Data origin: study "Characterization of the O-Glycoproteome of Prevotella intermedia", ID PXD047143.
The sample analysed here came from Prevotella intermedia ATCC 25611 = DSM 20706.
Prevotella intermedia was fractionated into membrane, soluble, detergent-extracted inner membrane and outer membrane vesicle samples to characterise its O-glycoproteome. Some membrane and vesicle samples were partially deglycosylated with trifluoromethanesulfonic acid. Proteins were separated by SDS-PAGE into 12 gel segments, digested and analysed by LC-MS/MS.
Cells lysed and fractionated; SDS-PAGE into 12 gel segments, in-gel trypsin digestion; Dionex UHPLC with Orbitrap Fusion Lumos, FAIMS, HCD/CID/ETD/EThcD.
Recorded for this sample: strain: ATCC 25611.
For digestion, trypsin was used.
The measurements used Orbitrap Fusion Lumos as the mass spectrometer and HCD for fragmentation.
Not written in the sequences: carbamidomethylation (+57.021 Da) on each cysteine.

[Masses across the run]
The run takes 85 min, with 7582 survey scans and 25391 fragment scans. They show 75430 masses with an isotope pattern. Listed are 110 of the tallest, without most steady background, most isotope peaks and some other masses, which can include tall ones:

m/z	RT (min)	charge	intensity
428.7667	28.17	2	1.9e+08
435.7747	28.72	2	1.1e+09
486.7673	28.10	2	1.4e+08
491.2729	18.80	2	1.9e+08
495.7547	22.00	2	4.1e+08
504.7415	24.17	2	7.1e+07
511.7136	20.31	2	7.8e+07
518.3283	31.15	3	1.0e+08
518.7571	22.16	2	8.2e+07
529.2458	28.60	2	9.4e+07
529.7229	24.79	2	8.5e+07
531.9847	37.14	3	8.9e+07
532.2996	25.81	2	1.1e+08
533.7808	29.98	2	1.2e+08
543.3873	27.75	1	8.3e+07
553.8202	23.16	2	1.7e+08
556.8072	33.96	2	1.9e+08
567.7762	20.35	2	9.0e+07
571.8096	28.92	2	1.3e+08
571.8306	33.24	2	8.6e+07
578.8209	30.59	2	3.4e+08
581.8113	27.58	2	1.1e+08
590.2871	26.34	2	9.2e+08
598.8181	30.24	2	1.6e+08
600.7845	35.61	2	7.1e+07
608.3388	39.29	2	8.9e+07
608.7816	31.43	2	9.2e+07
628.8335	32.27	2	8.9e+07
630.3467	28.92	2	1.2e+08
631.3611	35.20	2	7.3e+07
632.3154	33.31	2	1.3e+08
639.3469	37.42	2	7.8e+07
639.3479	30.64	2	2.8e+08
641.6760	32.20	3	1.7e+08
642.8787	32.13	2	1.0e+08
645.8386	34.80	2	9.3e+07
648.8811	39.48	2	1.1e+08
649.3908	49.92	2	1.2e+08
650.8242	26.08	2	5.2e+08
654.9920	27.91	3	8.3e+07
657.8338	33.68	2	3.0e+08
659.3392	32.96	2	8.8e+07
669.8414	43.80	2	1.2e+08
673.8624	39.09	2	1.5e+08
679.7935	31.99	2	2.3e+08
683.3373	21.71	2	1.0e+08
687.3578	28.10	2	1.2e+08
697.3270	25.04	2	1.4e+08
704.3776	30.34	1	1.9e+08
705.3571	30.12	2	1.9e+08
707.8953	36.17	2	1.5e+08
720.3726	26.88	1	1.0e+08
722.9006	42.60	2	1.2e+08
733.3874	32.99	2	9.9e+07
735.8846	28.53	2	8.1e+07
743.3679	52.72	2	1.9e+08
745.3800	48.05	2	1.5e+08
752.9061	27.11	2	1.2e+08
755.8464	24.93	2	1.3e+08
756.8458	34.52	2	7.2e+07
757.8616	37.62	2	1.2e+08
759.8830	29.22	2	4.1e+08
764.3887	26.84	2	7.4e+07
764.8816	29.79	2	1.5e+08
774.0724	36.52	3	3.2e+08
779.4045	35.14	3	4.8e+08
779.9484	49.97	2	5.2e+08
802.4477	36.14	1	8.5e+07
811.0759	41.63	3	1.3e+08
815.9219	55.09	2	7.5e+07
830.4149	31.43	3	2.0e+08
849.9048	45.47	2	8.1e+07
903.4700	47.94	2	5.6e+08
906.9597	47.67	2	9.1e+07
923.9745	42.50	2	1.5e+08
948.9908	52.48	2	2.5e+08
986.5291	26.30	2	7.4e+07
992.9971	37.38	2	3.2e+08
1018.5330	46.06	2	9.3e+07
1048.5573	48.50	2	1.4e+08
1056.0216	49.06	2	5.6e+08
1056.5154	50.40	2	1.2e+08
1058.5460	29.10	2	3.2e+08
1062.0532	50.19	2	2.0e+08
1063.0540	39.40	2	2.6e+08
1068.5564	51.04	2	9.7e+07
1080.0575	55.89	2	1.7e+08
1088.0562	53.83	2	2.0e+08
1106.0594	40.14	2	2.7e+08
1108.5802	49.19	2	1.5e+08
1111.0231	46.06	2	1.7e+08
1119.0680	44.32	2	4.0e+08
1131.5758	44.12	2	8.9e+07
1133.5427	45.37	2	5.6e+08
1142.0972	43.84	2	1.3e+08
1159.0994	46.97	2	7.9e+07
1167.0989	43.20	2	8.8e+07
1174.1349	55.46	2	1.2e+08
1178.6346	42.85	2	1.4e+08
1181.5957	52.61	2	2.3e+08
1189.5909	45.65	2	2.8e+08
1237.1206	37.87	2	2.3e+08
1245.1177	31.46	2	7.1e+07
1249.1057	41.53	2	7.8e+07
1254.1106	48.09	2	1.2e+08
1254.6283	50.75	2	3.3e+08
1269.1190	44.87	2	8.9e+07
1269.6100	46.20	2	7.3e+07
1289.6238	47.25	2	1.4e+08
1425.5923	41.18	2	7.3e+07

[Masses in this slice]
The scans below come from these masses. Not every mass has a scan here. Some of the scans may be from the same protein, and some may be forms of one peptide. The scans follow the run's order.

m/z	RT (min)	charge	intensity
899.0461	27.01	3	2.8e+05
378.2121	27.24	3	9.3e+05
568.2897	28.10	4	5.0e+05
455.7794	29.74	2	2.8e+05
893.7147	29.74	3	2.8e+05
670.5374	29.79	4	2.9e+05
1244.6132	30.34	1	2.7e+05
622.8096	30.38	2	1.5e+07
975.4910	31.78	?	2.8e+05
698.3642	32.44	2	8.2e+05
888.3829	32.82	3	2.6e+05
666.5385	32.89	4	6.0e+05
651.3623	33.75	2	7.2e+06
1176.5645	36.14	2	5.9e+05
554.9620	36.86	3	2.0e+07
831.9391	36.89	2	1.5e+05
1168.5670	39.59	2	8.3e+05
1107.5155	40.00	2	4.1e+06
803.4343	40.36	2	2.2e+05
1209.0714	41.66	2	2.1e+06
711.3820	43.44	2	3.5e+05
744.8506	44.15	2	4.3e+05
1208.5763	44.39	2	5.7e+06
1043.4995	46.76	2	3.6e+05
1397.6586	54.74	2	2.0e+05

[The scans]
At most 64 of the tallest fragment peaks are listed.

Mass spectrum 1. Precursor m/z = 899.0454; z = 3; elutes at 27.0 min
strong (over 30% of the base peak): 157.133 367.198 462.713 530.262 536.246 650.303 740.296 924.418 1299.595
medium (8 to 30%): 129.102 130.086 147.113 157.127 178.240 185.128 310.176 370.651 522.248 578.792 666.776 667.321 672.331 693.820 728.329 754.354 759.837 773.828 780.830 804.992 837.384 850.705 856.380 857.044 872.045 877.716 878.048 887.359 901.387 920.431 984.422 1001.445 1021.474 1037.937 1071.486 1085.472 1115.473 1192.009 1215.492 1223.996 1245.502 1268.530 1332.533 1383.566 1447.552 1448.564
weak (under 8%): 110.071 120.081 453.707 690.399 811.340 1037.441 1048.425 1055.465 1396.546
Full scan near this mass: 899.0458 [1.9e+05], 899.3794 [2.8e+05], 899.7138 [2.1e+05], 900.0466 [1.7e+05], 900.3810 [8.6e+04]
Peak annotations:
* 147.113 = y1
* 310.176 = y2
* 367.198 = y3
* 530.262 = y4
* 667.321 = y5
* 754.354 = y6
* 901.387 = y7
* 1048.425 = y8
* 1396.546 = y11
* 185.128 = b2
* 672.331 = b6
* 924.418 = b8
* 462.713 = b8²⁺
* 1071.486 = b9
* 536.246 = b9²⁺
* 1299.595 = b11
* 650.303 = b11²⁺
* 693.820 = b12²⁺
* 773.828 = b13²⁺
* 129.102 = y1-H2O
* 130.086 = y1-NH3
* 837.384 = y7-CH4SO
* 984.422 = y8-CH4SO
* 1085.472 = y9-CH4SO
* 1245.502 = y10-CH4SO
* 1332.533 = y11-CH4SO
* 453.707 = b8-H2O²⁺
* 157.133 = a2
* 877.716 = p-CH4SO³⁺
* 110.071 = imm(H)
* 120.081 = imm(F)
* 878.048 = p-CH4SO³⁺+i
Assignment: AISEDRHDFIDSCTM[Oxidation]M[Oxidation]SHYGYK
How sure: confident
Source protein: 2-C-methyl-D-erythritol 4-phosphate cytidylyltransferase (CTM62_07310, A0A2D3L7N8)

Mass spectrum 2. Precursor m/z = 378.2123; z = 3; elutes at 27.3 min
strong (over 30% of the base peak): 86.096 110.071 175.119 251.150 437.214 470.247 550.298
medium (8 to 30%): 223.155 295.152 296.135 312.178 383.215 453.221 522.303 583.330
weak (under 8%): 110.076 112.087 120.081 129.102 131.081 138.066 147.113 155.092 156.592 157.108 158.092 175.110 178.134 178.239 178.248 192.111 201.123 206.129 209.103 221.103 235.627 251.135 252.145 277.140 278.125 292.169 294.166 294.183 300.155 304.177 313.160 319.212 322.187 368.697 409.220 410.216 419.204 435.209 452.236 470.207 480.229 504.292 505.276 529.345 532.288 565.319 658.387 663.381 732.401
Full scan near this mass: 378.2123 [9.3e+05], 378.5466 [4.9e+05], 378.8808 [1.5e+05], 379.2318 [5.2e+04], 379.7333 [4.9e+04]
Peak annotations:
* 175.119 = y1
* 312.178 = y2
* 156.592 = y2²⁺
* 383.215 = y3
* 192.111 = y3²⁺
* 470.247 = y4
* 235.627 = y4²⁺
* 583.330 = y5
* 292.169 = y5²⁺
* 251.150 = b2
* 322.187 = b3
* 437.214 = b4
* 550.298 = b5
* 663.381 = b6
* 157.108 = y1-H2O
* 158.092 = y1-NH3
* 294.166 = y2-H2O
* 295.152 = y2-NH3
* 452.236 = y4-H2O
* 453.221 = y4-NH3
* 565.319 = y5-H2O
* 304.177 = b3-H2O
* 419.204 = b4-H2O
* 532.288 = b5-H2O
* 732.401 = b7-H2O
* 223.155 = a2
* 409.220 = a4
* 522.303 = a5
* 201.123 = internal LS
* 209.103 = internal AH
* 278.125 = internal SAH-H2O
* 296.135 = internal SAH
* 300.155 = internal LAD
* 86.096 = imm(L/I)
* 110.071 = imm(H)
* 112.087 = imm(R-NH3)
Assignment: HLADILSAHR
How sure: confident
Source protein: 2-C-methyl-D-erythritol 4-phosphate cytidylyltransferase (CTM62_07310, A0A2D3L7N8)

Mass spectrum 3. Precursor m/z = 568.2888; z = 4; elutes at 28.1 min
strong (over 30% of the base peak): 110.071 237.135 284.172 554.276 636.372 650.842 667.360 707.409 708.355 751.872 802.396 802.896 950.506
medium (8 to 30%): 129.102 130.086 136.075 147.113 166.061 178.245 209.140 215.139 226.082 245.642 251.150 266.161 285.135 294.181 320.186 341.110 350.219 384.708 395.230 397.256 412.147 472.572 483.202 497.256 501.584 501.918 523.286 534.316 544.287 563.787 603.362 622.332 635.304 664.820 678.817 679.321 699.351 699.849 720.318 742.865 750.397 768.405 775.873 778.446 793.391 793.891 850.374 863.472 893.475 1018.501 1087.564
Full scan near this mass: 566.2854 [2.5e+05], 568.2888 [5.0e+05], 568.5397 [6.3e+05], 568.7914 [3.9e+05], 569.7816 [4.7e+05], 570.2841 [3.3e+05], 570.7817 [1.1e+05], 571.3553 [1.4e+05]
Peak annotations:
* 147.113 = y1
* 284.172 = y2
* 397.256 = y3
* 534.316 = y4
* 863.472 = y7
* 950.506 = y8
* 1087.564 = y9
* 544.287 = y9²⁺
* 622.332 = y11²⁺
* 650.842 = y12²⁺
* 708.355 = y13²⁺
* 472.572 = y13³⁺
* 751.872 = y14²⁺
* 501.584 = y14³⁺
* 802.396 = y15²⁺
* 237.135 = b2
* 350.219 = b3
* 497.256 = b4
* 554.276 = b5
* 667.360 = b6
* 768.405 = b7
* 384.708 = b7²⁺
* 129.102 = y1-H2O
* 130.086 = y1-NH3
* 266.161 = y2-H2O
* 699.351 = y13-H2O²⁺
* 699.849 = y13-NH3²⁺
* 742.865 = y14-H2O²⁺
* 793.391 = y15-H2O²⁺
* 603.362 = b6-CH4SO
* 750.397 = b7-H2O
* 209.140 = a2
* 563.787 = p-H2O⁴⁺
* 215.139 = internal LT
* 251.150 = internal HL
* 110.071 = imm(H)
* 501.918 = y14³⁺+i
* 793.891 = y15-H2O²⁺+i
* 802.896 = y15²⁺+i
Assignment: VHLM[Oxidation]GLTSN[Deamidated]GGVHSSLEHLHK
How sure: confident
Source protein: 2,3-bisphosphoglycerate-independent phosphoglycerate mutase (gpmI, A0A2M8M9J6)

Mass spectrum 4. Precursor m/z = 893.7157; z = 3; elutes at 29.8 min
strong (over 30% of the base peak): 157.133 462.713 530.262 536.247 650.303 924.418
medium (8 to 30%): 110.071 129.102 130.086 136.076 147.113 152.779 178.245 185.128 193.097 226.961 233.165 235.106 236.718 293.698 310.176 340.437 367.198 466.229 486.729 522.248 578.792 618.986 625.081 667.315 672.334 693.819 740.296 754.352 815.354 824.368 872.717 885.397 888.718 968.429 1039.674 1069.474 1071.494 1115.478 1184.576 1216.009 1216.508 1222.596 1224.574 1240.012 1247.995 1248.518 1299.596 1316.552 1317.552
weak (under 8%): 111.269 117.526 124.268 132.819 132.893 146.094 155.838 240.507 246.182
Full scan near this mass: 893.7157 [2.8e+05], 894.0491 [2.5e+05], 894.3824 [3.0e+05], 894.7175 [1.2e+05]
Compared with scan 1, the neutral mass is about 15.99 Da lighter. The peaks in common include scan 1's b11²⁺, b12²⁺, y1, y2, y3, y4, y5 and y6. Shifted by that mass: scan 1's y7 to 885.397.
Peak annotations:
* 147.113 = y1
* 310.176 = y2
* 367.198 = y3
* 530.262 = y4
* 667.315 = y5
* 754.352 = y6
* 885.397 = y7
* 185.128 = b2
* 672.334 = b6
* 924.418 = b8
* 462.713 = b8²⁺
* 1071.494 = b9
* 536.247 = b9²⁺
* 1184.576 = b10
* 1299.596 = b11
* 650.303 = b11²⁺
* 693.819 = b12²⁺
* 129.102 = y1-H2O
* 130.086 = y1-NH3
* 968.429 = y8-CH4SO
* 1069.474 = y9-CH4SO
* 815.354 = b14-H2O²⁺
* 157.133 = a2
* 110.071 = imm(H)
* 136.076 = imm(Y)
Assignment: AISEDRHDFIDSCTM[Oxidation]MSHYGYK
How sure: probable
Next best: AISEDRHDFIDSCTMM[Oxidation]SHYGYK [unlikely]
Positional isomers that this scan does not fully resolve.
Source protein: 2-C-methyl-D-erythritol 4-phosphate cytidylyltransferase (CTM62_07310, A0A2D3L7N8)

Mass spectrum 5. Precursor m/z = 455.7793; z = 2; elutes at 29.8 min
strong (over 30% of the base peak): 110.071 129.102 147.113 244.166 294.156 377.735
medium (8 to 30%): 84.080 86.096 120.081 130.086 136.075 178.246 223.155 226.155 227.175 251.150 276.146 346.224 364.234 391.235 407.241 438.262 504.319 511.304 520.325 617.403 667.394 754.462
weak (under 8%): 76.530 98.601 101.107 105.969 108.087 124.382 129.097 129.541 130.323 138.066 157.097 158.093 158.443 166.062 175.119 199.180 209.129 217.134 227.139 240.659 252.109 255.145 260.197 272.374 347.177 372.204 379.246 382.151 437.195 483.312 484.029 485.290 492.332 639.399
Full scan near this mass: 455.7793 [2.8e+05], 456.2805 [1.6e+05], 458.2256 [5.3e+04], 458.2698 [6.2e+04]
Peak annotations:
* 147.113 = y1
* 244.166 = y2
* 391.235 = y3
* 504.319 = y4
* 617.403 = y5
* 754.462 = y6
* 377.735 = y6²⁺
* 157.097 = b2
* 294.156 = b3
* 407.241 = b4
* 520.325 = b5
* 667.394 = b6
* 130.086 = y1-NH3
* 226.155 = y2-H2O
* 227.139 = y2-NH3
* 276.146 = b3-H2O
* 129.102 = a2
* 379.246 = a4
* 492.332 = a5
* 639.399 = a6
* 199.180 = internal IL-CO
* 223.155 = internal HI-CO
* 227.175 = internal IL
* 251.150 = internal HI
* 364.234 = internal HIL
* 511.304 = internal HILF
* 84.080 = imm(K-NH3)
* 86.096 = imm(L/I)
* 101.107 = imm(K)
* 110.071 = imm(H)
* 120.081 = imm(F)
Assignment: GVHILFPK
How sure: confident
Source protein: 2,3-bisphosphoglycerate-independent phosphoglycerate mutase (gpmI, A0A2M8M9J6)

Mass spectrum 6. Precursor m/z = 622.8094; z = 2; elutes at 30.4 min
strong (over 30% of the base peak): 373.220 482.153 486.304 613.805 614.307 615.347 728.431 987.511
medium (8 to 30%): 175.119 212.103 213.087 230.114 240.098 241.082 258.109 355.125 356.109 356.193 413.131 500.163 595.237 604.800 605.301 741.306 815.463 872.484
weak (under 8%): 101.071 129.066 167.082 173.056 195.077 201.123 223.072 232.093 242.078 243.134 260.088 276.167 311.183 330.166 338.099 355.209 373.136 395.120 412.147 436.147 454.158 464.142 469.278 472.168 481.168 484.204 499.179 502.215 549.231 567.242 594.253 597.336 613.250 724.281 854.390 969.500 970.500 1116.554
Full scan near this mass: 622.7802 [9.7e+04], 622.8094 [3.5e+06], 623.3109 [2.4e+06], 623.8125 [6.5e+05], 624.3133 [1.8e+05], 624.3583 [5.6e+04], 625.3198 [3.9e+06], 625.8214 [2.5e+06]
Peak annotations:
* 175.119 = y1
* 276.167 = y2
* 373.220 = y3
* 486.304 = y4
* 615.347 = y5
* 728.431 = y6
* 815.463 = y7
* 872.484 = y8
* 987.511 = y9
* 1116.554 = y10
* 258.109 = b2
* 373.136 = b3
* 355.209 = y3-H2O
* 356.193 = y3-NH3
* 469.278 = y4-NH3
* 597.336 = y5-H2O
* 969.500 = y9-H2O
* 240.098 = b2-H2O
* 241.082 = b2-NH3
* 355.125 = b3-H2O
* 356.109 = b3-NH3
* 412.147 = b4-H2O
* 413.131 = b4-NH3
* 499.179 = b5-H2O
* 500.163 = b5-NH3
* 613.250 = b6-NH3
* 741.306 = b7-H2O
* 854.390 = b8-H2O
* 101.071 = a1
* 230.114 = a2
* 613.805 = p-H2O²⁺
* 173.056 = internal DG
* 201.123 = internal SL
* 242.078 = internal DGS-H2O
* 243.134 = internal LE
* 260.088 = internal DGS
* 330.166 = internal SLE
* 614.307 = p-H2O²⁺+i
* 970.500 = y9-H2O+i
Assignment: QEDGSLEIPTR
How sure: confident
Source protein: 2-C-methyl-D-erythritol 4-phosphate cytidylyltransferase (CTM62_07310, A0A2D3L7N8)

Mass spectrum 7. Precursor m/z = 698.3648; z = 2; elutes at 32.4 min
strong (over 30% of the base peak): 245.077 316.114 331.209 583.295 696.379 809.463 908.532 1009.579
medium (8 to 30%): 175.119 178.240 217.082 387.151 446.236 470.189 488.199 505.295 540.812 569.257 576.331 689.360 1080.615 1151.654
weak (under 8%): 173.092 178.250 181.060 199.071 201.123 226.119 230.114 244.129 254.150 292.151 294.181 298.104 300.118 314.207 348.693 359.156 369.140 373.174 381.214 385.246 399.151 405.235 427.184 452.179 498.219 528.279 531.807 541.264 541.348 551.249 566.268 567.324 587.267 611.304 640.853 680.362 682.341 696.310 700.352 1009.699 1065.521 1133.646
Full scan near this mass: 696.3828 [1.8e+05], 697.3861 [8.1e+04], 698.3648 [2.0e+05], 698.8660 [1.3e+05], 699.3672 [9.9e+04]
Peak annotations:
* 175.119 = y1
* 331.209 = y3
* 446.236 = y4
* 583.295 = y5
* 696.379 = y6
* 348.693 = y6²⁺
* 809.463 = y7
* 405.235 = y7²⁺
* 908.532 = y8
* 1009.579 = y9
* 505.295 = y9²⁺
* 1080.615 = y10
* 540.812 = y10²⁺
* 1151.654 = y11
* 576.331 = y11²⁺
* 640.853 = y12²⁺
* 245.077 = b2
* 316.114 = b3
* 387.151 = b4
* 488.199 = b5
* 587.267 = b6
* 700.352 = b7
* 1065.521 = b10
* 611.304 = b12²⁺
* 566.268 = y5-NH3
* 531.807 = y10-H2O²⁺
* 1133.646 = y11-H2O
* 567.324 = y11-H2O²⁺
* 298.104 = b3-H2O
* 369.140 = b4-H2O
* 470.189 = b5-H2O
* 569.257 = b6-H2O
* 682.341 = b7-H2O
* 217.082 = a2
* 359.156 = a4
* 689.360 = p-H2O²⁺
* 173.092 = internal AT
* 201.123 = internal TV
* 226.119 = internal AAT-H2O
* 244.129 = internal AAT
* 314.207 = internal TVL
* 373.174 = internal EAAT
* 385.246 = internal ATVL
Assignment: DEAATVLIHDGVR
How sure: confident
Source protein: 2-C-methyl-D-erythritol 4-phosphate cytidylyltransferase (CTM62_07310, A0A2D3L7N8)

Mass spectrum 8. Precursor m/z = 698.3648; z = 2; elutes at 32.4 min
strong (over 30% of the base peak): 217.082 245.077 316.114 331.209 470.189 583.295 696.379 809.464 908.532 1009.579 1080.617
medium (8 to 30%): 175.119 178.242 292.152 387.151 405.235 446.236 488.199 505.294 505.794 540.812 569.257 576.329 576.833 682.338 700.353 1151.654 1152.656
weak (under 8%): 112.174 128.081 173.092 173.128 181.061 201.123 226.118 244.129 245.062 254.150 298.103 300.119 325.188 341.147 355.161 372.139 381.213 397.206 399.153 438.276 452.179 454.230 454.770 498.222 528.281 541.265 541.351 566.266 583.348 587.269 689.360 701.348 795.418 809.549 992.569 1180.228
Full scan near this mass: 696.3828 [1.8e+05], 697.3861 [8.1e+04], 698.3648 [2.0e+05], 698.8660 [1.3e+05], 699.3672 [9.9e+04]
Same precursor as scan 7 and at about the same time. Recurring here: that scan's y7²⁺, y8, y9, y9²⁺, y10, y10²⁺, y11 and y11²⁺.
Peak annotations:
* 175.119 = y1
* 331.209 = y3
* 446.236 = y4
* 583.295 = y5
* 696.379 = y6
* 809.464 = y7
* 405.235 = y7²⁺
* 908.532 = y8
* 454.770 = y8²⁺
* 1009.579 = y9
* 505.294 = y9²⁺
* 1080.617 = y10
* 540.812 = y10²⁺
* 1151.654 = y11
* 576.329 = y11²⁺
* 245.077 = b2
* 316.114 = b3
* 387.151 = b4
* 488.199 = b5
* 587.269 = b6
* 700.353 = b7
* 566.266 = y5-NH3
* 298.103 = b3-H2O
* 470.189 = b5-H2O
* 569.257 = b6-H2O
* 682.338 = b7-H2O
* 795.418 = b8-H2O
* 217.082 = a2
* 689.360 = p-H2O²⁺
* 173.092 = internal AT
* 173.128 = internal TV-CO
* 201.123 = internal TV
* 226.118 = internal AAT-H2O
* 244.129 = internal AAT
* 505.794 = y9²⁺+i
* 576.833 = y11²⁺+i
* 1152.656 = y11+i
Assignment: DEAATVLIHDGVR
How sure: confident
Source protein: 2-C-methyl-D-erythritol 4-phosphate cytidylyltransferase (CTM62_07310, A0A2D3L7N8)

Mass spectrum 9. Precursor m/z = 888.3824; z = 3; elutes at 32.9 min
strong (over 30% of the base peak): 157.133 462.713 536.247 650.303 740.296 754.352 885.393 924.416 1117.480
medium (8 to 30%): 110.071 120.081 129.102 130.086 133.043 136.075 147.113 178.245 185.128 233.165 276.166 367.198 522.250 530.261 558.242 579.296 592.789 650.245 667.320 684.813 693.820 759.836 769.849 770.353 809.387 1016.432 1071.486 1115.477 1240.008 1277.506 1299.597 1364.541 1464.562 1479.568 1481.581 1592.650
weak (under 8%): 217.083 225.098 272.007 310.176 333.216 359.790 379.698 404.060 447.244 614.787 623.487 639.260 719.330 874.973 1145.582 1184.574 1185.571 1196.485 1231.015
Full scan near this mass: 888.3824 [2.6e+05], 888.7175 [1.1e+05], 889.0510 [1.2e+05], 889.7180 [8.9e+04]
Compared with scan 4, this peptide measures about 16.00 Da lighter. Recurring here: scan 4's b12²⁺, y1, y2, y3, y4, y5, y6 and y7.
Peak annotations:
* 147.113 = y1
* 310.176 = y2
* 367.198 = y3
* 530.261 = y4
* 667.320 = y5
* 754.352 = y6
* 885.393 = y7
* 1016.432 = y8
* 1117.480 = y9
* 1277.506 = y10
* 639.260 = y10²⁺
* 1364.541 = y11
* 1479.568 = y12
* 740.296 = y12²⁺
* 1592.650 = y13
* 1196.485 = y19²⁺
* 1240.008 = y20²⁺
* 185.128 = b2
* 809.387 = b7
* 924.416 = b8
* 462.713 = b8²⁺
* 1071.486 = b9
* 536.247 = b9²⁺
* 1184.574 = b10
* 592.789 = b10²⁺
* 1299.597 = b11
* 650.303 = b11²⁺
* 693.820 = b12²⁺
* 129.102 = y1-H2O
* 130.086 = y1-NH3
* 1231.015 = y20-H2O²⁺
* 684.813 = b12-H2O²⁺
* 157.133 = a2
* 217.083 = internal SE
* 225.098 = internal SH
* 110.071 = imm(H)
* 120.081 = imm(F)
* 133.043 = imm(C(cam))
* 136.075 = imm(Y)
* 1185.571 = b10+i
Assignment: AISEDRHDFIDSCTMMSHYGYK
How sure: confident
Source protein: 2-C-methyl-D-erythritol 4-phosphate cytidylyltransferase (CTM62_07310, A0A2D3L7N8)

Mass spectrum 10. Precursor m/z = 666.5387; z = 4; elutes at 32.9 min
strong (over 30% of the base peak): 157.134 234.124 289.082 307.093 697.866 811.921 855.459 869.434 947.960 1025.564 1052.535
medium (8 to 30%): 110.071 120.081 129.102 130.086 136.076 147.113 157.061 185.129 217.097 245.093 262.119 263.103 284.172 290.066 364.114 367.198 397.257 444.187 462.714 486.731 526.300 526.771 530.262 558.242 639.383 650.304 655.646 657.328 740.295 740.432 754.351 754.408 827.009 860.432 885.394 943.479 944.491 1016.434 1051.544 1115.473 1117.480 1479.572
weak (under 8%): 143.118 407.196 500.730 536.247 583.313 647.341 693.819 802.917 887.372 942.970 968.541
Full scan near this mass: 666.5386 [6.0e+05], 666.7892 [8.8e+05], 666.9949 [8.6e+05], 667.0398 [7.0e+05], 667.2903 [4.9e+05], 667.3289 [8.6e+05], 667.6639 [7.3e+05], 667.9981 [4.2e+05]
Same neutral mass as scan 9, in a different charge state and at about the same time. Recurring here: that scan's y3, y4, y6, y7, y8, y9, y12 and y12²⁺.
Peak annotations:
* 147.113 = y1
* 367.198 = y3
* 530.262 = y4
* 754.351 = y6
* 885.394 = y7
* 1016.434 = y8
* 1117.480 = y9
* 1479.572 = y12
* 740.295 = y12²⁺
* 827.009 = y20³⁺
* 185.129 = b2
* 462.714 = b8²⁺
* 536.247 = b9²⁺
* 650.304 = b11²⁺
* 693.819 = b12²⁺
* 129.102 = y1-H2O
* 130.086 = y1-NH3
* 157.134 = a2
* 110.071 = imm(H)
* 120.081 = imm(F)
* 136.076 = imm(Y)
Assignment: AISEDRHDFIDSCTMMSHYGYK
How sure: confident
Source protein: 2-C-methyl-D-erythritol 4-phosphate cytidylyltransferase (CTM62_07310, A0A2D3L7N8)

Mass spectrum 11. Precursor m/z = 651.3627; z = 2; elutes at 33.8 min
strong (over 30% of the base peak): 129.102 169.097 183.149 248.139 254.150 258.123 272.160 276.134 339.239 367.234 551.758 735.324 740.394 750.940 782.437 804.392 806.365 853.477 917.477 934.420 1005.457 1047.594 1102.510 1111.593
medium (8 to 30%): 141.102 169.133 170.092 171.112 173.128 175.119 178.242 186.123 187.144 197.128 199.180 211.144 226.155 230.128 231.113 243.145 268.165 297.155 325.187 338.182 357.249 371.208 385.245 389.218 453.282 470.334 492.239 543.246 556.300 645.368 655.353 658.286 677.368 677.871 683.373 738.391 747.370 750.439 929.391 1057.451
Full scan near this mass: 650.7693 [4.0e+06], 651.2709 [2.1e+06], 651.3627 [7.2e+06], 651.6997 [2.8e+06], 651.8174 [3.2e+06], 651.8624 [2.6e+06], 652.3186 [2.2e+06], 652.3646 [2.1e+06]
Peak annotations:
* 747.370 = y6
* 804.392 = y7
* 917.477 = y8
* 171.112 = b2
* 272.160 = b3
* 385.245 = b4
* 129.102 = y1-H2O
* 683.373 = y6-CH4SO
* 740.394 = y7-CH4SO
* 853.477 = y8-CH4SO
* 254.150 = b3-H2O
* 367.234 = b4-H2O
* 357.249 = a4
Assignment: LGTIIGPM[Oxidation]ENIK
How sure: probable
Source protein: 2-C-methyl-D-erythritol 4-phosphate cytidylyltransferase (CTM62_07310, A0A2D3L7N8)

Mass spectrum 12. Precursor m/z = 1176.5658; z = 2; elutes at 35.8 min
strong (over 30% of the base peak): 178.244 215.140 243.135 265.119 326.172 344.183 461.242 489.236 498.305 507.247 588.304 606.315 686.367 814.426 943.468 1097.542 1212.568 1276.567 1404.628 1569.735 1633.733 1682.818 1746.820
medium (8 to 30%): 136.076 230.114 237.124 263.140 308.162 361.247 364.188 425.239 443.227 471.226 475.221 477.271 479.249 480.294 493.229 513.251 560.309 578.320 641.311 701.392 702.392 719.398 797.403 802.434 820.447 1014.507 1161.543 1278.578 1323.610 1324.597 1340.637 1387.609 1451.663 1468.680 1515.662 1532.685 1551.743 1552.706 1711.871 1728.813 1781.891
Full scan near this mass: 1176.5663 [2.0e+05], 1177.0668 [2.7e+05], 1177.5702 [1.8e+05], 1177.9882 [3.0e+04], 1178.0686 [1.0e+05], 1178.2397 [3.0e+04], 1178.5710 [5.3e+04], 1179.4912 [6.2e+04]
Peak annotations:
* 361.247 = y3
* 498.305 = y4
* 686.367 = y6
* 814.426 = y7
* 943.468 = y8
* 1014.507 = y9
* 1161.543 = y10
* 1276.567 = y11
* 1404.628 = y12
* 1532.685 = y13
* 1633.733 = y14
* 1746.820 = y15
* 243.135 = b2
* 344.183 = b3
* 507.247 = b4
* 606.315 = b5
* 719.398 = b6
* 820.447 = b7
* 480.294 = y4-H2O
* 797.403 = y7-NH3
* 1097.542 = y10-CH4SO
* 1212.568 = y11-CH4SO
* 1340.637 = y12-CH4SO
* 1387.609 = y12-NH3
* 1468.680 = y13-CH4SO
* 1515.662 = y13-NH3
* 1569.735 = y14-CH4SO
* 1682.818 = y15-CH4SO
* 1728.813 = y15-H2O
* 1781.891 = y16-CH4SO
* 326.172 = b3-H2O
* 489.236 = b4-H2O
* 588.304 = b5-H2O
* 701.392 = b6-H2O
* 802.434 = b7-H2O
* 215.140 = a2
* 479.249 = a4
* 578.320 = a5
* 230.114 = internal TQ
* 237.124 = internal TY-CO
* 263.140 = internal YV
* 265.119 = internal TY
* 364.188 = internal TYV
* 477.271 = internal LTYV
* 136.076 = imm(Y)
Assignment: ELTYVLTQQDM[Oxidation]AEQGMHTIK
How sure: confident
Source protein: 2,3-bisphosphoglycerate-independent phosphoglycerate mutase (gpmI, A0A2M8M9J6)

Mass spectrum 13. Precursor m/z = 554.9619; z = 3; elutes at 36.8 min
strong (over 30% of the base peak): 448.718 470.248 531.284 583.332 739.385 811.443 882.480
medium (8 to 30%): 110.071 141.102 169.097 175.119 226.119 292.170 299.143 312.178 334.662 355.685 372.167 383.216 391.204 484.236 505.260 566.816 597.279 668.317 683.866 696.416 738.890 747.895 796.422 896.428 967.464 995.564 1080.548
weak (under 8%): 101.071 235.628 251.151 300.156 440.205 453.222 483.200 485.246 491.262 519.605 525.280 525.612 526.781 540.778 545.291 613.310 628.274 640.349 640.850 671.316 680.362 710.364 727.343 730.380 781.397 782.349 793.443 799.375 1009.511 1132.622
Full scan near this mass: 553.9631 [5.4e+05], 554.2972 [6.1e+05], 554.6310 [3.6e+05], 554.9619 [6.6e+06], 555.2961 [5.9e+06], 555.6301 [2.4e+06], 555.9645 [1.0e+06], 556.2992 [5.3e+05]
Compared with scan 2, this peptide measures about 530.25 Da heavier. The peaks in common include scan 2's y1, y2, y3, y4, y4²⁺, y5 and y5²⁺. Moved by the same mass: that scan's b2 to 781.397 (b7 here), b4 to 967.464 (b9 here), b5 to 1080.548 (b10 here).
Peak annotations:
* 175.119 = y1
* 312.178 = y2
* 383.216 = y3
* 470.248 = y4
* 235.628 = y4²⁺
* 583.332 = y5
* 292.170 = y5²⁺
* 696.416 = y6
* 811.443 = y7
* 882.480 = y8
* 995.564 = y9
* 1132.622 = y10
* 566.816 = y10²⁺
* 640.349 = y11²⁺
* 683.866 = y12²⁺
* 747.895 = y13²⁺
* 796.422 = y14²⁺
* 531.284 = y14³⁺
* 169.097 = b2
* 668.317 = b6
* 334.662 = b6²⁺
* 781.397 = b7
* 391.204 = b7²⁺
* 967.464 = b9
* 484.236 = b9²⁺
* 1080.548 = b10
* 540.778 = b10²⁺
* 453.222 = y4-NH3
* 738.890 = y13-H2O²⁺
* 739.385 = y13-NH3²⁺
* 141.102 = a2
* 226.119 = internal PQ
* 251.151 = internal HL
* 300.156 = internal LAD
* 372.167 = internal SFH
* 597.279 = internal PQSFH
* 710.364 = internal PQSFHL
* 101.071 = imm(Q)
* 110.071 = imm(H)
* 640.850 = y11²⁺+i
Assignment: APQSFHLADILSAHR
How sure: confident
Source protein: a variant or close relative of 2-C-methyl-D-erythritol 4-phosphate cytidylyltransferase (CTM62_07310, A0A2D3L7N8)

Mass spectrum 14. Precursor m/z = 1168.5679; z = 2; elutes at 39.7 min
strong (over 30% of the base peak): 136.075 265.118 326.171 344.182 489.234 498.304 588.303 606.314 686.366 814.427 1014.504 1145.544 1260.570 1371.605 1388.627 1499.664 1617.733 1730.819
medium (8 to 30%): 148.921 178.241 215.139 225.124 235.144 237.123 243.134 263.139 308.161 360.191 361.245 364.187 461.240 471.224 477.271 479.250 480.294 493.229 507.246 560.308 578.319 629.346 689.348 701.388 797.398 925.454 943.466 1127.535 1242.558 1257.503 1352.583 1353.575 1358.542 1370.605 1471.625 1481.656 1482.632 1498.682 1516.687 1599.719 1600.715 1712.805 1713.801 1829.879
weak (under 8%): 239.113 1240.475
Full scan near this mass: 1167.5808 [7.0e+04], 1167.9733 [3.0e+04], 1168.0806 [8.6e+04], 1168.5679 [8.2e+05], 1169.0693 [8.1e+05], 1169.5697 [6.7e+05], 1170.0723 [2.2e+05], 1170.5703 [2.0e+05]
Against scan 12, this peptide measures about 16.00 Da lighter. Shared peaks include that scan's b4, b5, y3, y4, y6, y7, y8 and y9. Shifted by that mass: that scan's y10 to 1145.544, y11 to 1260.570, y12 to 1388.627, y13 to 1516.687, y14 to 1617.733.
Peak annotations:
* 361.245 = y3
* 498.304 = y4
* 629.346 = y5
* 686.366 = y6
* 814.427 = y7
* 943.466 = y8
* 1014.504 = y9
* 1145.544 = y10
* 1260.570 = y11
* 1388.627 = y12
* 1516.687 = y13
* 1617.733 = y14
* 1730.819 = y15
* 1829.879 = y16
* 243.134 = b2
* 344.182 = b3
* 507.246 = b4
* 606.314 = b5
* 480.294 = y4-H2O
* 797.398 = y7-NH3
* 925.454 = y8-H2O
* 1127.535 = y10-H2O
* 1242.558 = y11-H2O
* 1371.605 = y12-NH3
* 1498.682 = y13-H2O
* 1499.664 = y13-NH3
* 1599.719 = y14-H2O
* 1600.715 = y14-NH3
* 1712.805 = y15-H2O
* 1713.801 = y15-NH3
* 225.124 = b2-H2O
* 326.171 = b3-H2O
* 489.234 = b4-H2O
* 588.303 = b5-H2O
* 701.388 = b6-H2O
* 215.139 = a2
* 479.250 = a4
* 578.319 = a5
* 235.144 = internal YV-CO
* 237.123 = internal TY-CO
* 239.113 = internal HT
* 263.139 = internal YV
* 265.118 = internal TY
* 364.187 = internal TYV
* 477.271 = internal LTYV
* 136.075 = imm(Y)
Assignment: ELTYVLTQQDMAEQGMHTIK
How sure: confident
Source protein: 2,3-bisphosphoglycerate-independent phosphoglycerate mutase (gpmI, A0A2M8M9J6)

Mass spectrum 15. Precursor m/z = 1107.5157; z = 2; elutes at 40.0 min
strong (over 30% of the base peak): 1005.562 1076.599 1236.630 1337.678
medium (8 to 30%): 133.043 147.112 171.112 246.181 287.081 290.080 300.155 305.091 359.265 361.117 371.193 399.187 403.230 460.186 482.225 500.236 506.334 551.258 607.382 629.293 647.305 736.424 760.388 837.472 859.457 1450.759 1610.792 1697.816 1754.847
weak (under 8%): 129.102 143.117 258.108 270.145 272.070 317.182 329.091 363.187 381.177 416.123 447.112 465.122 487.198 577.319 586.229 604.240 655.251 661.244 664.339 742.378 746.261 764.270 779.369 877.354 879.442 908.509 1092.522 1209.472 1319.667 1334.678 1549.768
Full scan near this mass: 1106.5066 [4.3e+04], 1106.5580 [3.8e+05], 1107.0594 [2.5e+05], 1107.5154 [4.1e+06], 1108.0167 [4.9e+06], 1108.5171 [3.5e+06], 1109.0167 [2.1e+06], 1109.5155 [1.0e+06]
Peak annotations:
* 147.112 = y1
* 246.181 = y2
* 359.265 = y3
* 506.334 = y4
* 607.382 = y5
* 736.424 = y6
* 837.472 = y7
* 908.509 = y8
* 1005.562 = y9
* 1076.599 = y10
* 1236.630 = y11
* 1337.678 = y12
* 1450.759 = y13
* 1610.792 = y14
* 1697.816 = y15
* 1754.847 = y16
* 171.112 = b2
* 300.155 = b3
* 460.186 = b4
* 604.240 = b6
* 764.270 = b7
* 877.354 = b8
* 1209.472 = b11
* 129.102 = y1-H2O
* 1319.667 = y12-H2O
* 586.229 = b6-H2O
* 746.261 = b7-H2O
* 143.117 = a2
* 270.145 = internal PAT
* 272.070 = internal EC-H2O
* 287.081 = internal CGS-H2O
* 290.080 = internal EC
* 305.091 = internal CGS
* 361.117 = internal AEC
* 399.187 = internal PATE
* 465.122 = internal CGSC
* 500.236 = internal PATET
* 647.305 = internal PATETF
* 133.043 = imm(C(cam))
Assignment: VAECGSCITCAPATETFIVK
How sure: confident
Source protein: 2-C-methyl-D-erythritol 4-phosphate cytidylyltransferase (CTM62_07310, A0A2D3L7N8)
Likely co-fragmented peptide: LGEHNIDVLEGNEQFINAAK [z=2] - y4 403.230, b5 551.258, b6 664.339, b7 779.369

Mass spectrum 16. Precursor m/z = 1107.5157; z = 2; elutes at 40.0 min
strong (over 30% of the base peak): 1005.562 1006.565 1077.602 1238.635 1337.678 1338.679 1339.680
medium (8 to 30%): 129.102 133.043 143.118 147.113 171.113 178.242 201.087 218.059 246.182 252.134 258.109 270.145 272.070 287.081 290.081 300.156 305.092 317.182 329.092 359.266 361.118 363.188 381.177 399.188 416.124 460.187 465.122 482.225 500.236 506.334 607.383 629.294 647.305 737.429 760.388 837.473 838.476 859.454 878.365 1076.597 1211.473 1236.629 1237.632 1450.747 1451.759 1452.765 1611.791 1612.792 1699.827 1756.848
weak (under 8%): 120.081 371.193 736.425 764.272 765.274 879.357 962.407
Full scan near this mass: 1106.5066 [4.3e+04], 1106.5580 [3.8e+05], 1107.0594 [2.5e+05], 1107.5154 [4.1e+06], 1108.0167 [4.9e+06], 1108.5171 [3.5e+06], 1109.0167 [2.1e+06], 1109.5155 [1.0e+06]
Same precursor as scan 15 and at about the same time. Shared peaks include that scan's y4, y5, y6, y7, y9, y10, y11 and y12.
Peak annotations:
* 147.113 = y1
* 246.182 = y2
* 359.266 = y3
* 506.334 = y4
* 607.383 = y5
* 736.425 = y6
* 837.473 = y7
* 1005.562 = y9
* 1076.597 = y10
* 1236.629 = y11
* 1337.678 = y12
* 171.113 = b2
* 300.156 = b3
* 460.187 = b4
* 764.272 = b7
* 129.102 = y1-H2O
* 143.118 = a2
* 252.134 = internal PAT-H2O
* 270.145 = internal PAT
* 287.081 = internal CGS-H2O
* 305.092 = internal CGS
* 361.118 = internal AEC
* 399.188 = internal PATE
* 465.122 = internal CGSC
* 500.236 = internal PATET
* 647.305 = internal PATETF
* 120.081 = imm(F)
* 133.043 = imm(C(cam))
* 838.476 = y7+i
* 1006.565 = y9+i
Assignment: VAECGSCITCAPATETFIVK
How sure: confident
Source protein: 2-C-methyl-D-erythritol 4-phosphate cytidylyltransferase (CTM62_07310, A0A2D3L7N8)

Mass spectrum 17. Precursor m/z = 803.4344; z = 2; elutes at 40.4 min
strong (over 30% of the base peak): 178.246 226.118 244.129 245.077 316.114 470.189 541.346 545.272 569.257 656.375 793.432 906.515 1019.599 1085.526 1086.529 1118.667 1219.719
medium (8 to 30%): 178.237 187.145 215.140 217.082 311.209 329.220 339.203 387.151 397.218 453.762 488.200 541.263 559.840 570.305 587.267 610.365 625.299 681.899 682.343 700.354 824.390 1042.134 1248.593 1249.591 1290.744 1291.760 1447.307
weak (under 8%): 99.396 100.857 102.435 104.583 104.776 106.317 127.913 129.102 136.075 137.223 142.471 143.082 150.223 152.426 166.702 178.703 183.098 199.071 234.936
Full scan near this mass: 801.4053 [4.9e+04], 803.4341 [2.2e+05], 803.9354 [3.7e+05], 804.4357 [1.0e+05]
Compared with scan 7, the neutral mass is about 210.14 Da heavier. Recurring here: scan 7's b2, b3, b4, b5, b6 and b7. Moved by the same mass, divided by the ion's charge: that scan's y3 to 541.346 (y5 here), y4 to 656.375 (y6 here), y5 to 793.432 (y7 here), y6 to 906.515 (y8 here), y6²⁺ to 453.762 (y8²⁺ here).
Peak annotations:
* 541.346 = y5
* 656.375 = y6
* 793.432 = y7
* 397.218 = y7²⁺
* 906.515 = y8
* 453.762 = y8²⁺
* 1019.599 = y9
* 1118.667 = y10
* 559.840 = y10²⁺
* 1219.719 = y11
* 610.365 = y11²⁺
* 1290.744 = y12
* 245.077 = b2
* 316.114 = b3
* 387.151 = b4
* 488.200 = b5
* 587.267 = b6
* 700.354 = b7
* 470.189 = b5-H2O
* 569.257 = b6-H2O
* 682.343 = b7-H2O
* 217.082 = a2
* 143.082 = internal AA
* 226.118 = internal AAT-H2O
* 244.129 = internal AAT
Assignment: DEAATVLIHDGVRPL
How sure: confident
Source protein: 2-C-methyl-D-erythritol 4-phosphate cytidylyltransferase (CTM62_07310, A0A2D3L7N8)

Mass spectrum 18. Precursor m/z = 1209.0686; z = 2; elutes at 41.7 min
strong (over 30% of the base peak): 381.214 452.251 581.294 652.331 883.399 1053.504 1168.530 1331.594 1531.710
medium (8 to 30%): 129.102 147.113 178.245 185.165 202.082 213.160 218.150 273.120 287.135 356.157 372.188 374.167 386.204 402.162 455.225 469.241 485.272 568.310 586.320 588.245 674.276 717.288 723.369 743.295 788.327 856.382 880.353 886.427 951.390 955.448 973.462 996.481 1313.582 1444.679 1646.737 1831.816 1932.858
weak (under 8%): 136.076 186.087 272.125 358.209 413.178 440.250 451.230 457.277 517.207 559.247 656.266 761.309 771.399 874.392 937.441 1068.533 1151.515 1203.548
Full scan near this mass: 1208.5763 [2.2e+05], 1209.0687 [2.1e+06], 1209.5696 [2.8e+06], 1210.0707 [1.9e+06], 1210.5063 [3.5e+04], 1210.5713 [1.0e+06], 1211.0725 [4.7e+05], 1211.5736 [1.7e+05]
Peak annotations:
* 147.113 = y1
* 218.150 = y2
* 381.214 = y3
* 452.251 = y4
* 581.294 = y5
* 652.331 = y6
* 723.369 = y7
* 883.399 = y8
* 996.481 = y9
* 1053.504 = y10
* 1168.530 = y11
* 1331.594 = y12
* 1444.679 = y13
* 1531.710 = y14
* 1646.737 = y15
* 1831.816 = y17
* 1932.858 = y18
* 213.160 = b2
* 485.272 = b6
* 586.320 = b7
* 771.399 = b9
* 886.427 = b10
* 973.462 = b11
* 129.102 = y1-H2O
* 1151.515 = y11-NH3
* 1313.582 = y12-H2O
* 568.310 = b7-H2O
* 955.448 = b11-H2O
* 1068.533 = b12-H2O
* 185.165 = a2
* 457.277 = a6
* 186.087 = internal GQ
* 202.082 = internal SGG
* 272.125 = internal AAE
* 273.120 = internal SGGA
* 287.135 = internal TGQ
* 402.162 = internal TGQD
* 136.076 = imm(Y)
Assignment: IVSGGATGQDSIYN[Deamidated]GLCAAEAYAK
How sure: confident
Source protein: 2-C-methyl-D-erythritol 4-phosphate cytidylyltransferase (CTM62_07310, A0A2D3L7N8)

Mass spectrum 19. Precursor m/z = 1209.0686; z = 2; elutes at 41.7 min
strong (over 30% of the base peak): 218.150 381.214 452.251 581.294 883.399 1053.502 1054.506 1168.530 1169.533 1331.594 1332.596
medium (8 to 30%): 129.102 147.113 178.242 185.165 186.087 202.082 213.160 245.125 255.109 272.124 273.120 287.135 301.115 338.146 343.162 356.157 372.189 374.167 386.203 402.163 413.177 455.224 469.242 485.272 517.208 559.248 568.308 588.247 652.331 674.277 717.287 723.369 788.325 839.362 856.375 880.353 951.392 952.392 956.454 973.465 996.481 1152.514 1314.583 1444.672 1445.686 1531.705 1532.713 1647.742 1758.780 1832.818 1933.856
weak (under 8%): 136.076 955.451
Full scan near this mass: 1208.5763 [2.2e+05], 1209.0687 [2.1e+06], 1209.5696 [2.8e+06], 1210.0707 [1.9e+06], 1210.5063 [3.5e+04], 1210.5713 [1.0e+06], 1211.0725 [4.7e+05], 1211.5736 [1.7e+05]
The same precursor as scan 18 and at about the same time. The peaks in common include scan 18's y7, y8, y9, y10, y11, y12, y13 and y14.
Peak annotations:
* 147.113 = y1
* 218.150 = y2
* 381.214 = y3
* 452.251 = y4
* 581.294 = y5
* 652.331 = y6
* 723.369 = y7
* 883.399 = y8
* 996.481 = y9
* 1053.502 = y10
* 1168.530 = y11
* 1331.594 = y12
* 1444.672 = y13
* 1531.705 = y14
* 213.160 = b2
* 485.272 = b6
* 973.465 = b11
* 129.102 = y1-H2O
* 568.308 = b7-H2O
* 955.451 = b11-H2O
* 185.165 = a2
* 186.087 = internal GQ
* 202.082 = internal SGG
* 272.124 = internal AAE
* 273.120 = internal SGGA
* 287.135 = internal TGQ
* 301.115 = internal GQD
* 343.162 = internal AAEA
* 402.163 = internal TGQD
* 136.076 = imm(Y)
* 956.454 = b11-H2O+i
* 1054.506 = y10+i
* 1169.533 = y11+i
* 1445.686 = y13+i
Assignment: IVSGGATGQDSIYN[Deamidated]GLCAAEAYAK
How sure: confident
Source protein: 2-C-methyl-D-erythritol 4-phosphate cytidylyltransferase (CTM62_07310, A0A2D3L7N8)

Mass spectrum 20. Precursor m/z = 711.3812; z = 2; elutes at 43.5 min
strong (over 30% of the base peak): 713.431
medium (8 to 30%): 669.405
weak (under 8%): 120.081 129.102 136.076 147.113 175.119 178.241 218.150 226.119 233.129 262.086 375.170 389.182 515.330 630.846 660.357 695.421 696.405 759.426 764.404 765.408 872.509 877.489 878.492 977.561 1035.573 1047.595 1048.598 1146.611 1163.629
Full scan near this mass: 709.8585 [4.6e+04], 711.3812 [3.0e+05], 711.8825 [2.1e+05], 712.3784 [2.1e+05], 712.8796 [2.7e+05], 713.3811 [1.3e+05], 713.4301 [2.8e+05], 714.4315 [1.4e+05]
Peak annotations:
* 175.119 = y1
* 764.404 = y8
* 877.489 = y9
* 1047.595 = y11
* 262.086 = b2
* 375.170 = b3
* 120.081 = imm(F)
Assignment: M[Oxidation]NIAVIFAGGSGLR
How sure: probable
Source protein: 2-C-methyl-D-erythritol 4-phosphate cytidylyltransferase (CTM62_07310, A0A2D3L7N8)

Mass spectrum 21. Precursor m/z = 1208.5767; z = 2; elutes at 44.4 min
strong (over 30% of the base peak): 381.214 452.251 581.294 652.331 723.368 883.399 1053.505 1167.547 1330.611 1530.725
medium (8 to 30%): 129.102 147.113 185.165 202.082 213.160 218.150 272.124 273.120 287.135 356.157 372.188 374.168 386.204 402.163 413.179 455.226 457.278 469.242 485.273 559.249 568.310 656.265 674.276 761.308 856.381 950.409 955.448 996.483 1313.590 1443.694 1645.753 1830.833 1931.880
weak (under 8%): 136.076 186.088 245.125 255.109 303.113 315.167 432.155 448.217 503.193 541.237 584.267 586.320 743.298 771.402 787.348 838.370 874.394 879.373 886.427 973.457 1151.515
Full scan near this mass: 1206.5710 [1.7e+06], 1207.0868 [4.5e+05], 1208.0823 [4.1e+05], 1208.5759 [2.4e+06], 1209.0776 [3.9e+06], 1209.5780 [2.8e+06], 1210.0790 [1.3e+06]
Relative to scan 18, the neutral mass is about 0.98 Da lighter. The peaks in common include scan 18's y3, y4, y5, y6, y7, y8, y9 and y10. Moved by the same mass: scan 18's y11 to 1167.547, y12 to 1330.611, y13 to 1443.694, y14 to 1530.725, y15 to 1645.753.
Peak annotations:
* 147.113 = y1
* 218.150 = y2
* 381.214 = y3
* 452.251 = y4
* 581.294 = y5
* 652.331 = y6
* 723.368 = y7
* 883.399 = y8
* 996.483 = y9
* 1053.505 = y10
* 1167.547 = y11
* 1330.611 = y12
* 1443.694 = y13
* 1530.725 = y14
* 1645.753 = y15
* 1830.833 = y17
* 1931.880 = y18
* 213.160 = b2
* 485.273 = b6
* 586.320 = b7
* 771.402 = b9
* 886.427 = b10
* 973.457 = b11
* 129.102 = y1-H2O
* 1313.590 = y12-NH3
* 568.310 = b7-H2O
* 955.448 = b11-H2O
* 185.165 = a2
* 457.278 = a6
* 186.088 = internal GQ
* 202.082 = internal SGG
* 272.124 = internal AAE
* 273.120 = internal SGGA
* 287.135 = internal TGQ
* 303.113 = internal CAA
* 402.163 = internal TGQD
* 432.155 = internal CAAE
* 448.217 = internal IYNG
* 136.076 = imm(Y)
Assignment: IVSGGATGQDSIYNGLCAAEAYAK
How sure: confident
Source protein: 2-C-methyl-D-erythritol 4-phosphate cytidylyltransferase (CTM62_07310, A0A2D3L7N8)

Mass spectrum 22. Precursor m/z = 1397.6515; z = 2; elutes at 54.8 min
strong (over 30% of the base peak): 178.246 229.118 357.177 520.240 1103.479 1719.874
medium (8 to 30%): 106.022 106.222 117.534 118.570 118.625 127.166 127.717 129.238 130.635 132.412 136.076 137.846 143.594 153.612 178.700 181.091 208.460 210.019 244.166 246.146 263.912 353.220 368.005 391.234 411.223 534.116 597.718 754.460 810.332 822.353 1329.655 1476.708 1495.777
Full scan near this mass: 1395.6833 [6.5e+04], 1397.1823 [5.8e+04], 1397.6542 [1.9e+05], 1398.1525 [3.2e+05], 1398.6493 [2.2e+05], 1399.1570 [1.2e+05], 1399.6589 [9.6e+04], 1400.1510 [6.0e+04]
Compared with scan 5, this peptide measures about 1883.74 Da heavier. Shared peaks include that scan's y2, y3 and y6.
Peak annotations:
* 244.166 = y2
* 391.234 = y3
* 754.460 = y6
* 1719.874 = y15
* 229.118 = b2
* 357.177 = b3
* 520.240 = b4
* 136.076 = imm(Y)
Assignment: DLQYYCMTPYDASFEGVHILFPK
How sure: probable
Source protein: 2,3-bisphosphoglycerate-independent phosphoglycerate mutase (gpmI, A0A2M8M9J6)

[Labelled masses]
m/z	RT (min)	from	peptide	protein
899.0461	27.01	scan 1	AISEDRHDFIDSCTM[Oxidation]M[Oxidation]SHYGYK	2-C-methyl-D-erythritol 4-phosphate cytidylyltransferase (A0A2D3L7N8)
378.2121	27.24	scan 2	HLADILSAHR	2-C-methyl-D-erythritol 4-phosphate cytidylyltransferase (A0A2D3L7N8)
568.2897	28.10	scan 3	VHLM[Oxidation]GLTSN[Deamidated]GGVHSSLEHLHK	gpmI
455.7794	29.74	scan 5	GVHILFPK	gpmI
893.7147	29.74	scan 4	AISEDRHDFIDSCTM[Oxidation]MSHYGYK (site uncertain)	2-C-methyl-D-erythritol 4-phosphate cytidylyltransferase (A0A2D3L7N8)
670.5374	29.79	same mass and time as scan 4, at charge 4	AISEDRHDFIDSCTM[Oxidation]MSHYGYK (site uncertain)	2-C-methyl-D-erythritol 4-phosphate cytidylyltransferase (A0A2D3L7N8)
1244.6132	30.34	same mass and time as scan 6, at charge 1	QEDGSLEIPTR	2-C-methyl-D-erythritol 4-phosphate cytidylyltransferase (A0A2D3L7N8)
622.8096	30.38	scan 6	QEDGSLEIPTR	2-C-methyl-D-erythritol 4-phosphate cytidylyltransferase (A0A2D3L7N8)
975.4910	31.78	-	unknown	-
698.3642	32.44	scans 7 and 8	DEAATVLIHDGVR	2-C-methyl-D-erythritol 4-phosphate cytidylyltransferase (A0A2D3L7N8)
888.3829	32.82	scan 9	AISEDRHDFIDSCTMMSHYGYK	2-C-methyl-D-erythritol 4-phosphate cytidylyltransferase (A0A2D3L7N8)
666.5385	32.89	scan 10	AISEDRHDFIDSCTMMSHYGYK	2-C-methyl-D-erythritol 4-phosphate cytidylyltransferase (A0A2D3L7N8)
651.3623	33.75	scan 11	LGTIIGPM[Oxidation]ENIK	2-C-methyl-D-erythritol 4-phosphate cytidylyltransferase (A0A2D3L7N8)
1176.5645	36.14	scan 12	ELTYVLTQQDM[Oxidation]AEQGMHTIK	gpmI
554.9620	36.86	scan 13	APQSFHLADILSAHR	a variant or close relative of 2-C-methyl-D-erythritol 4-phosphate cytidylyltransferase (A0A2D3L7N8)
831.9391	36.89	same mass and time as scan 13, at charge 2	APQSFHLADILSAHR	a variant or close relative of 2-C-methyl-D-erythritol 4-phosphate cytidylyltransferase (A0A2D3L7N8)
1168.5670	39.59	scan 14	ELTYVLTQQDMAEQGMHTIK	gpmI
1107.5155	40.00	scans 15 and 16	VAECGSCITCAPATETFIVK	2-C-methyl-D-erythritol 4-phosphate cytidylyltransferase (A0A2D3L7N8)
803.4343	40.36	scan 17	DEAATVLIHDGVRPL	2-C-methyl-D-erythritol 4-phosphate cytidylyltransferase (A0A2D3L7N8)
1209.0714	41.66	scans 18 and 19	IVSGGATGQDSIYN[Deamidated]GLCAAEAYAK	2-C-methyl-D-erythritol 4-phosphate cytidylyltransferase (A0A2D3L7N8)
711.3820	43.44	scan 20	M[Oxidation]NIAVIFAGGSGLR	2-C-methyl-D-erythritol 4-phosphate cytidylyltransferase (A0A2D3L7N8)
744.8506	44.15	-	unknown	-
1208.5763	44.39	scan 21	IVSGGATGQDSIYNGLCAAEAYAK	2-C-methyl-D-erythritol 4-phosphate cytidylyltransferase (A0A2D3L7N8)
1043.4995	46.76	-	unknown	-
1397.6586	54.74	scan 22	DLQYYCMTPYDASFEGVHILFPK	gpmI

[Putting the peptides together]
- Scans 1, 2, 4, 6, 7, 8, 9, 10, 11, 13, 15, 16, 17, 18, 19, 20 and 21: 10 peptides of 2-C-methyl-D-erythritol 4-phosphate cytidylyltransferase (CTM62_07310, A0A2D3L7N8) or of its close relatives.
- Scans 3, 5, 12, 14 and 22: 4 peptides of 2,3-bisphosphoglycerate-independent phosphoglycerate mutase (gpmI, A0A2M8M9J6). These scans cover residues 110-130 and 261-303 of its 506 residues.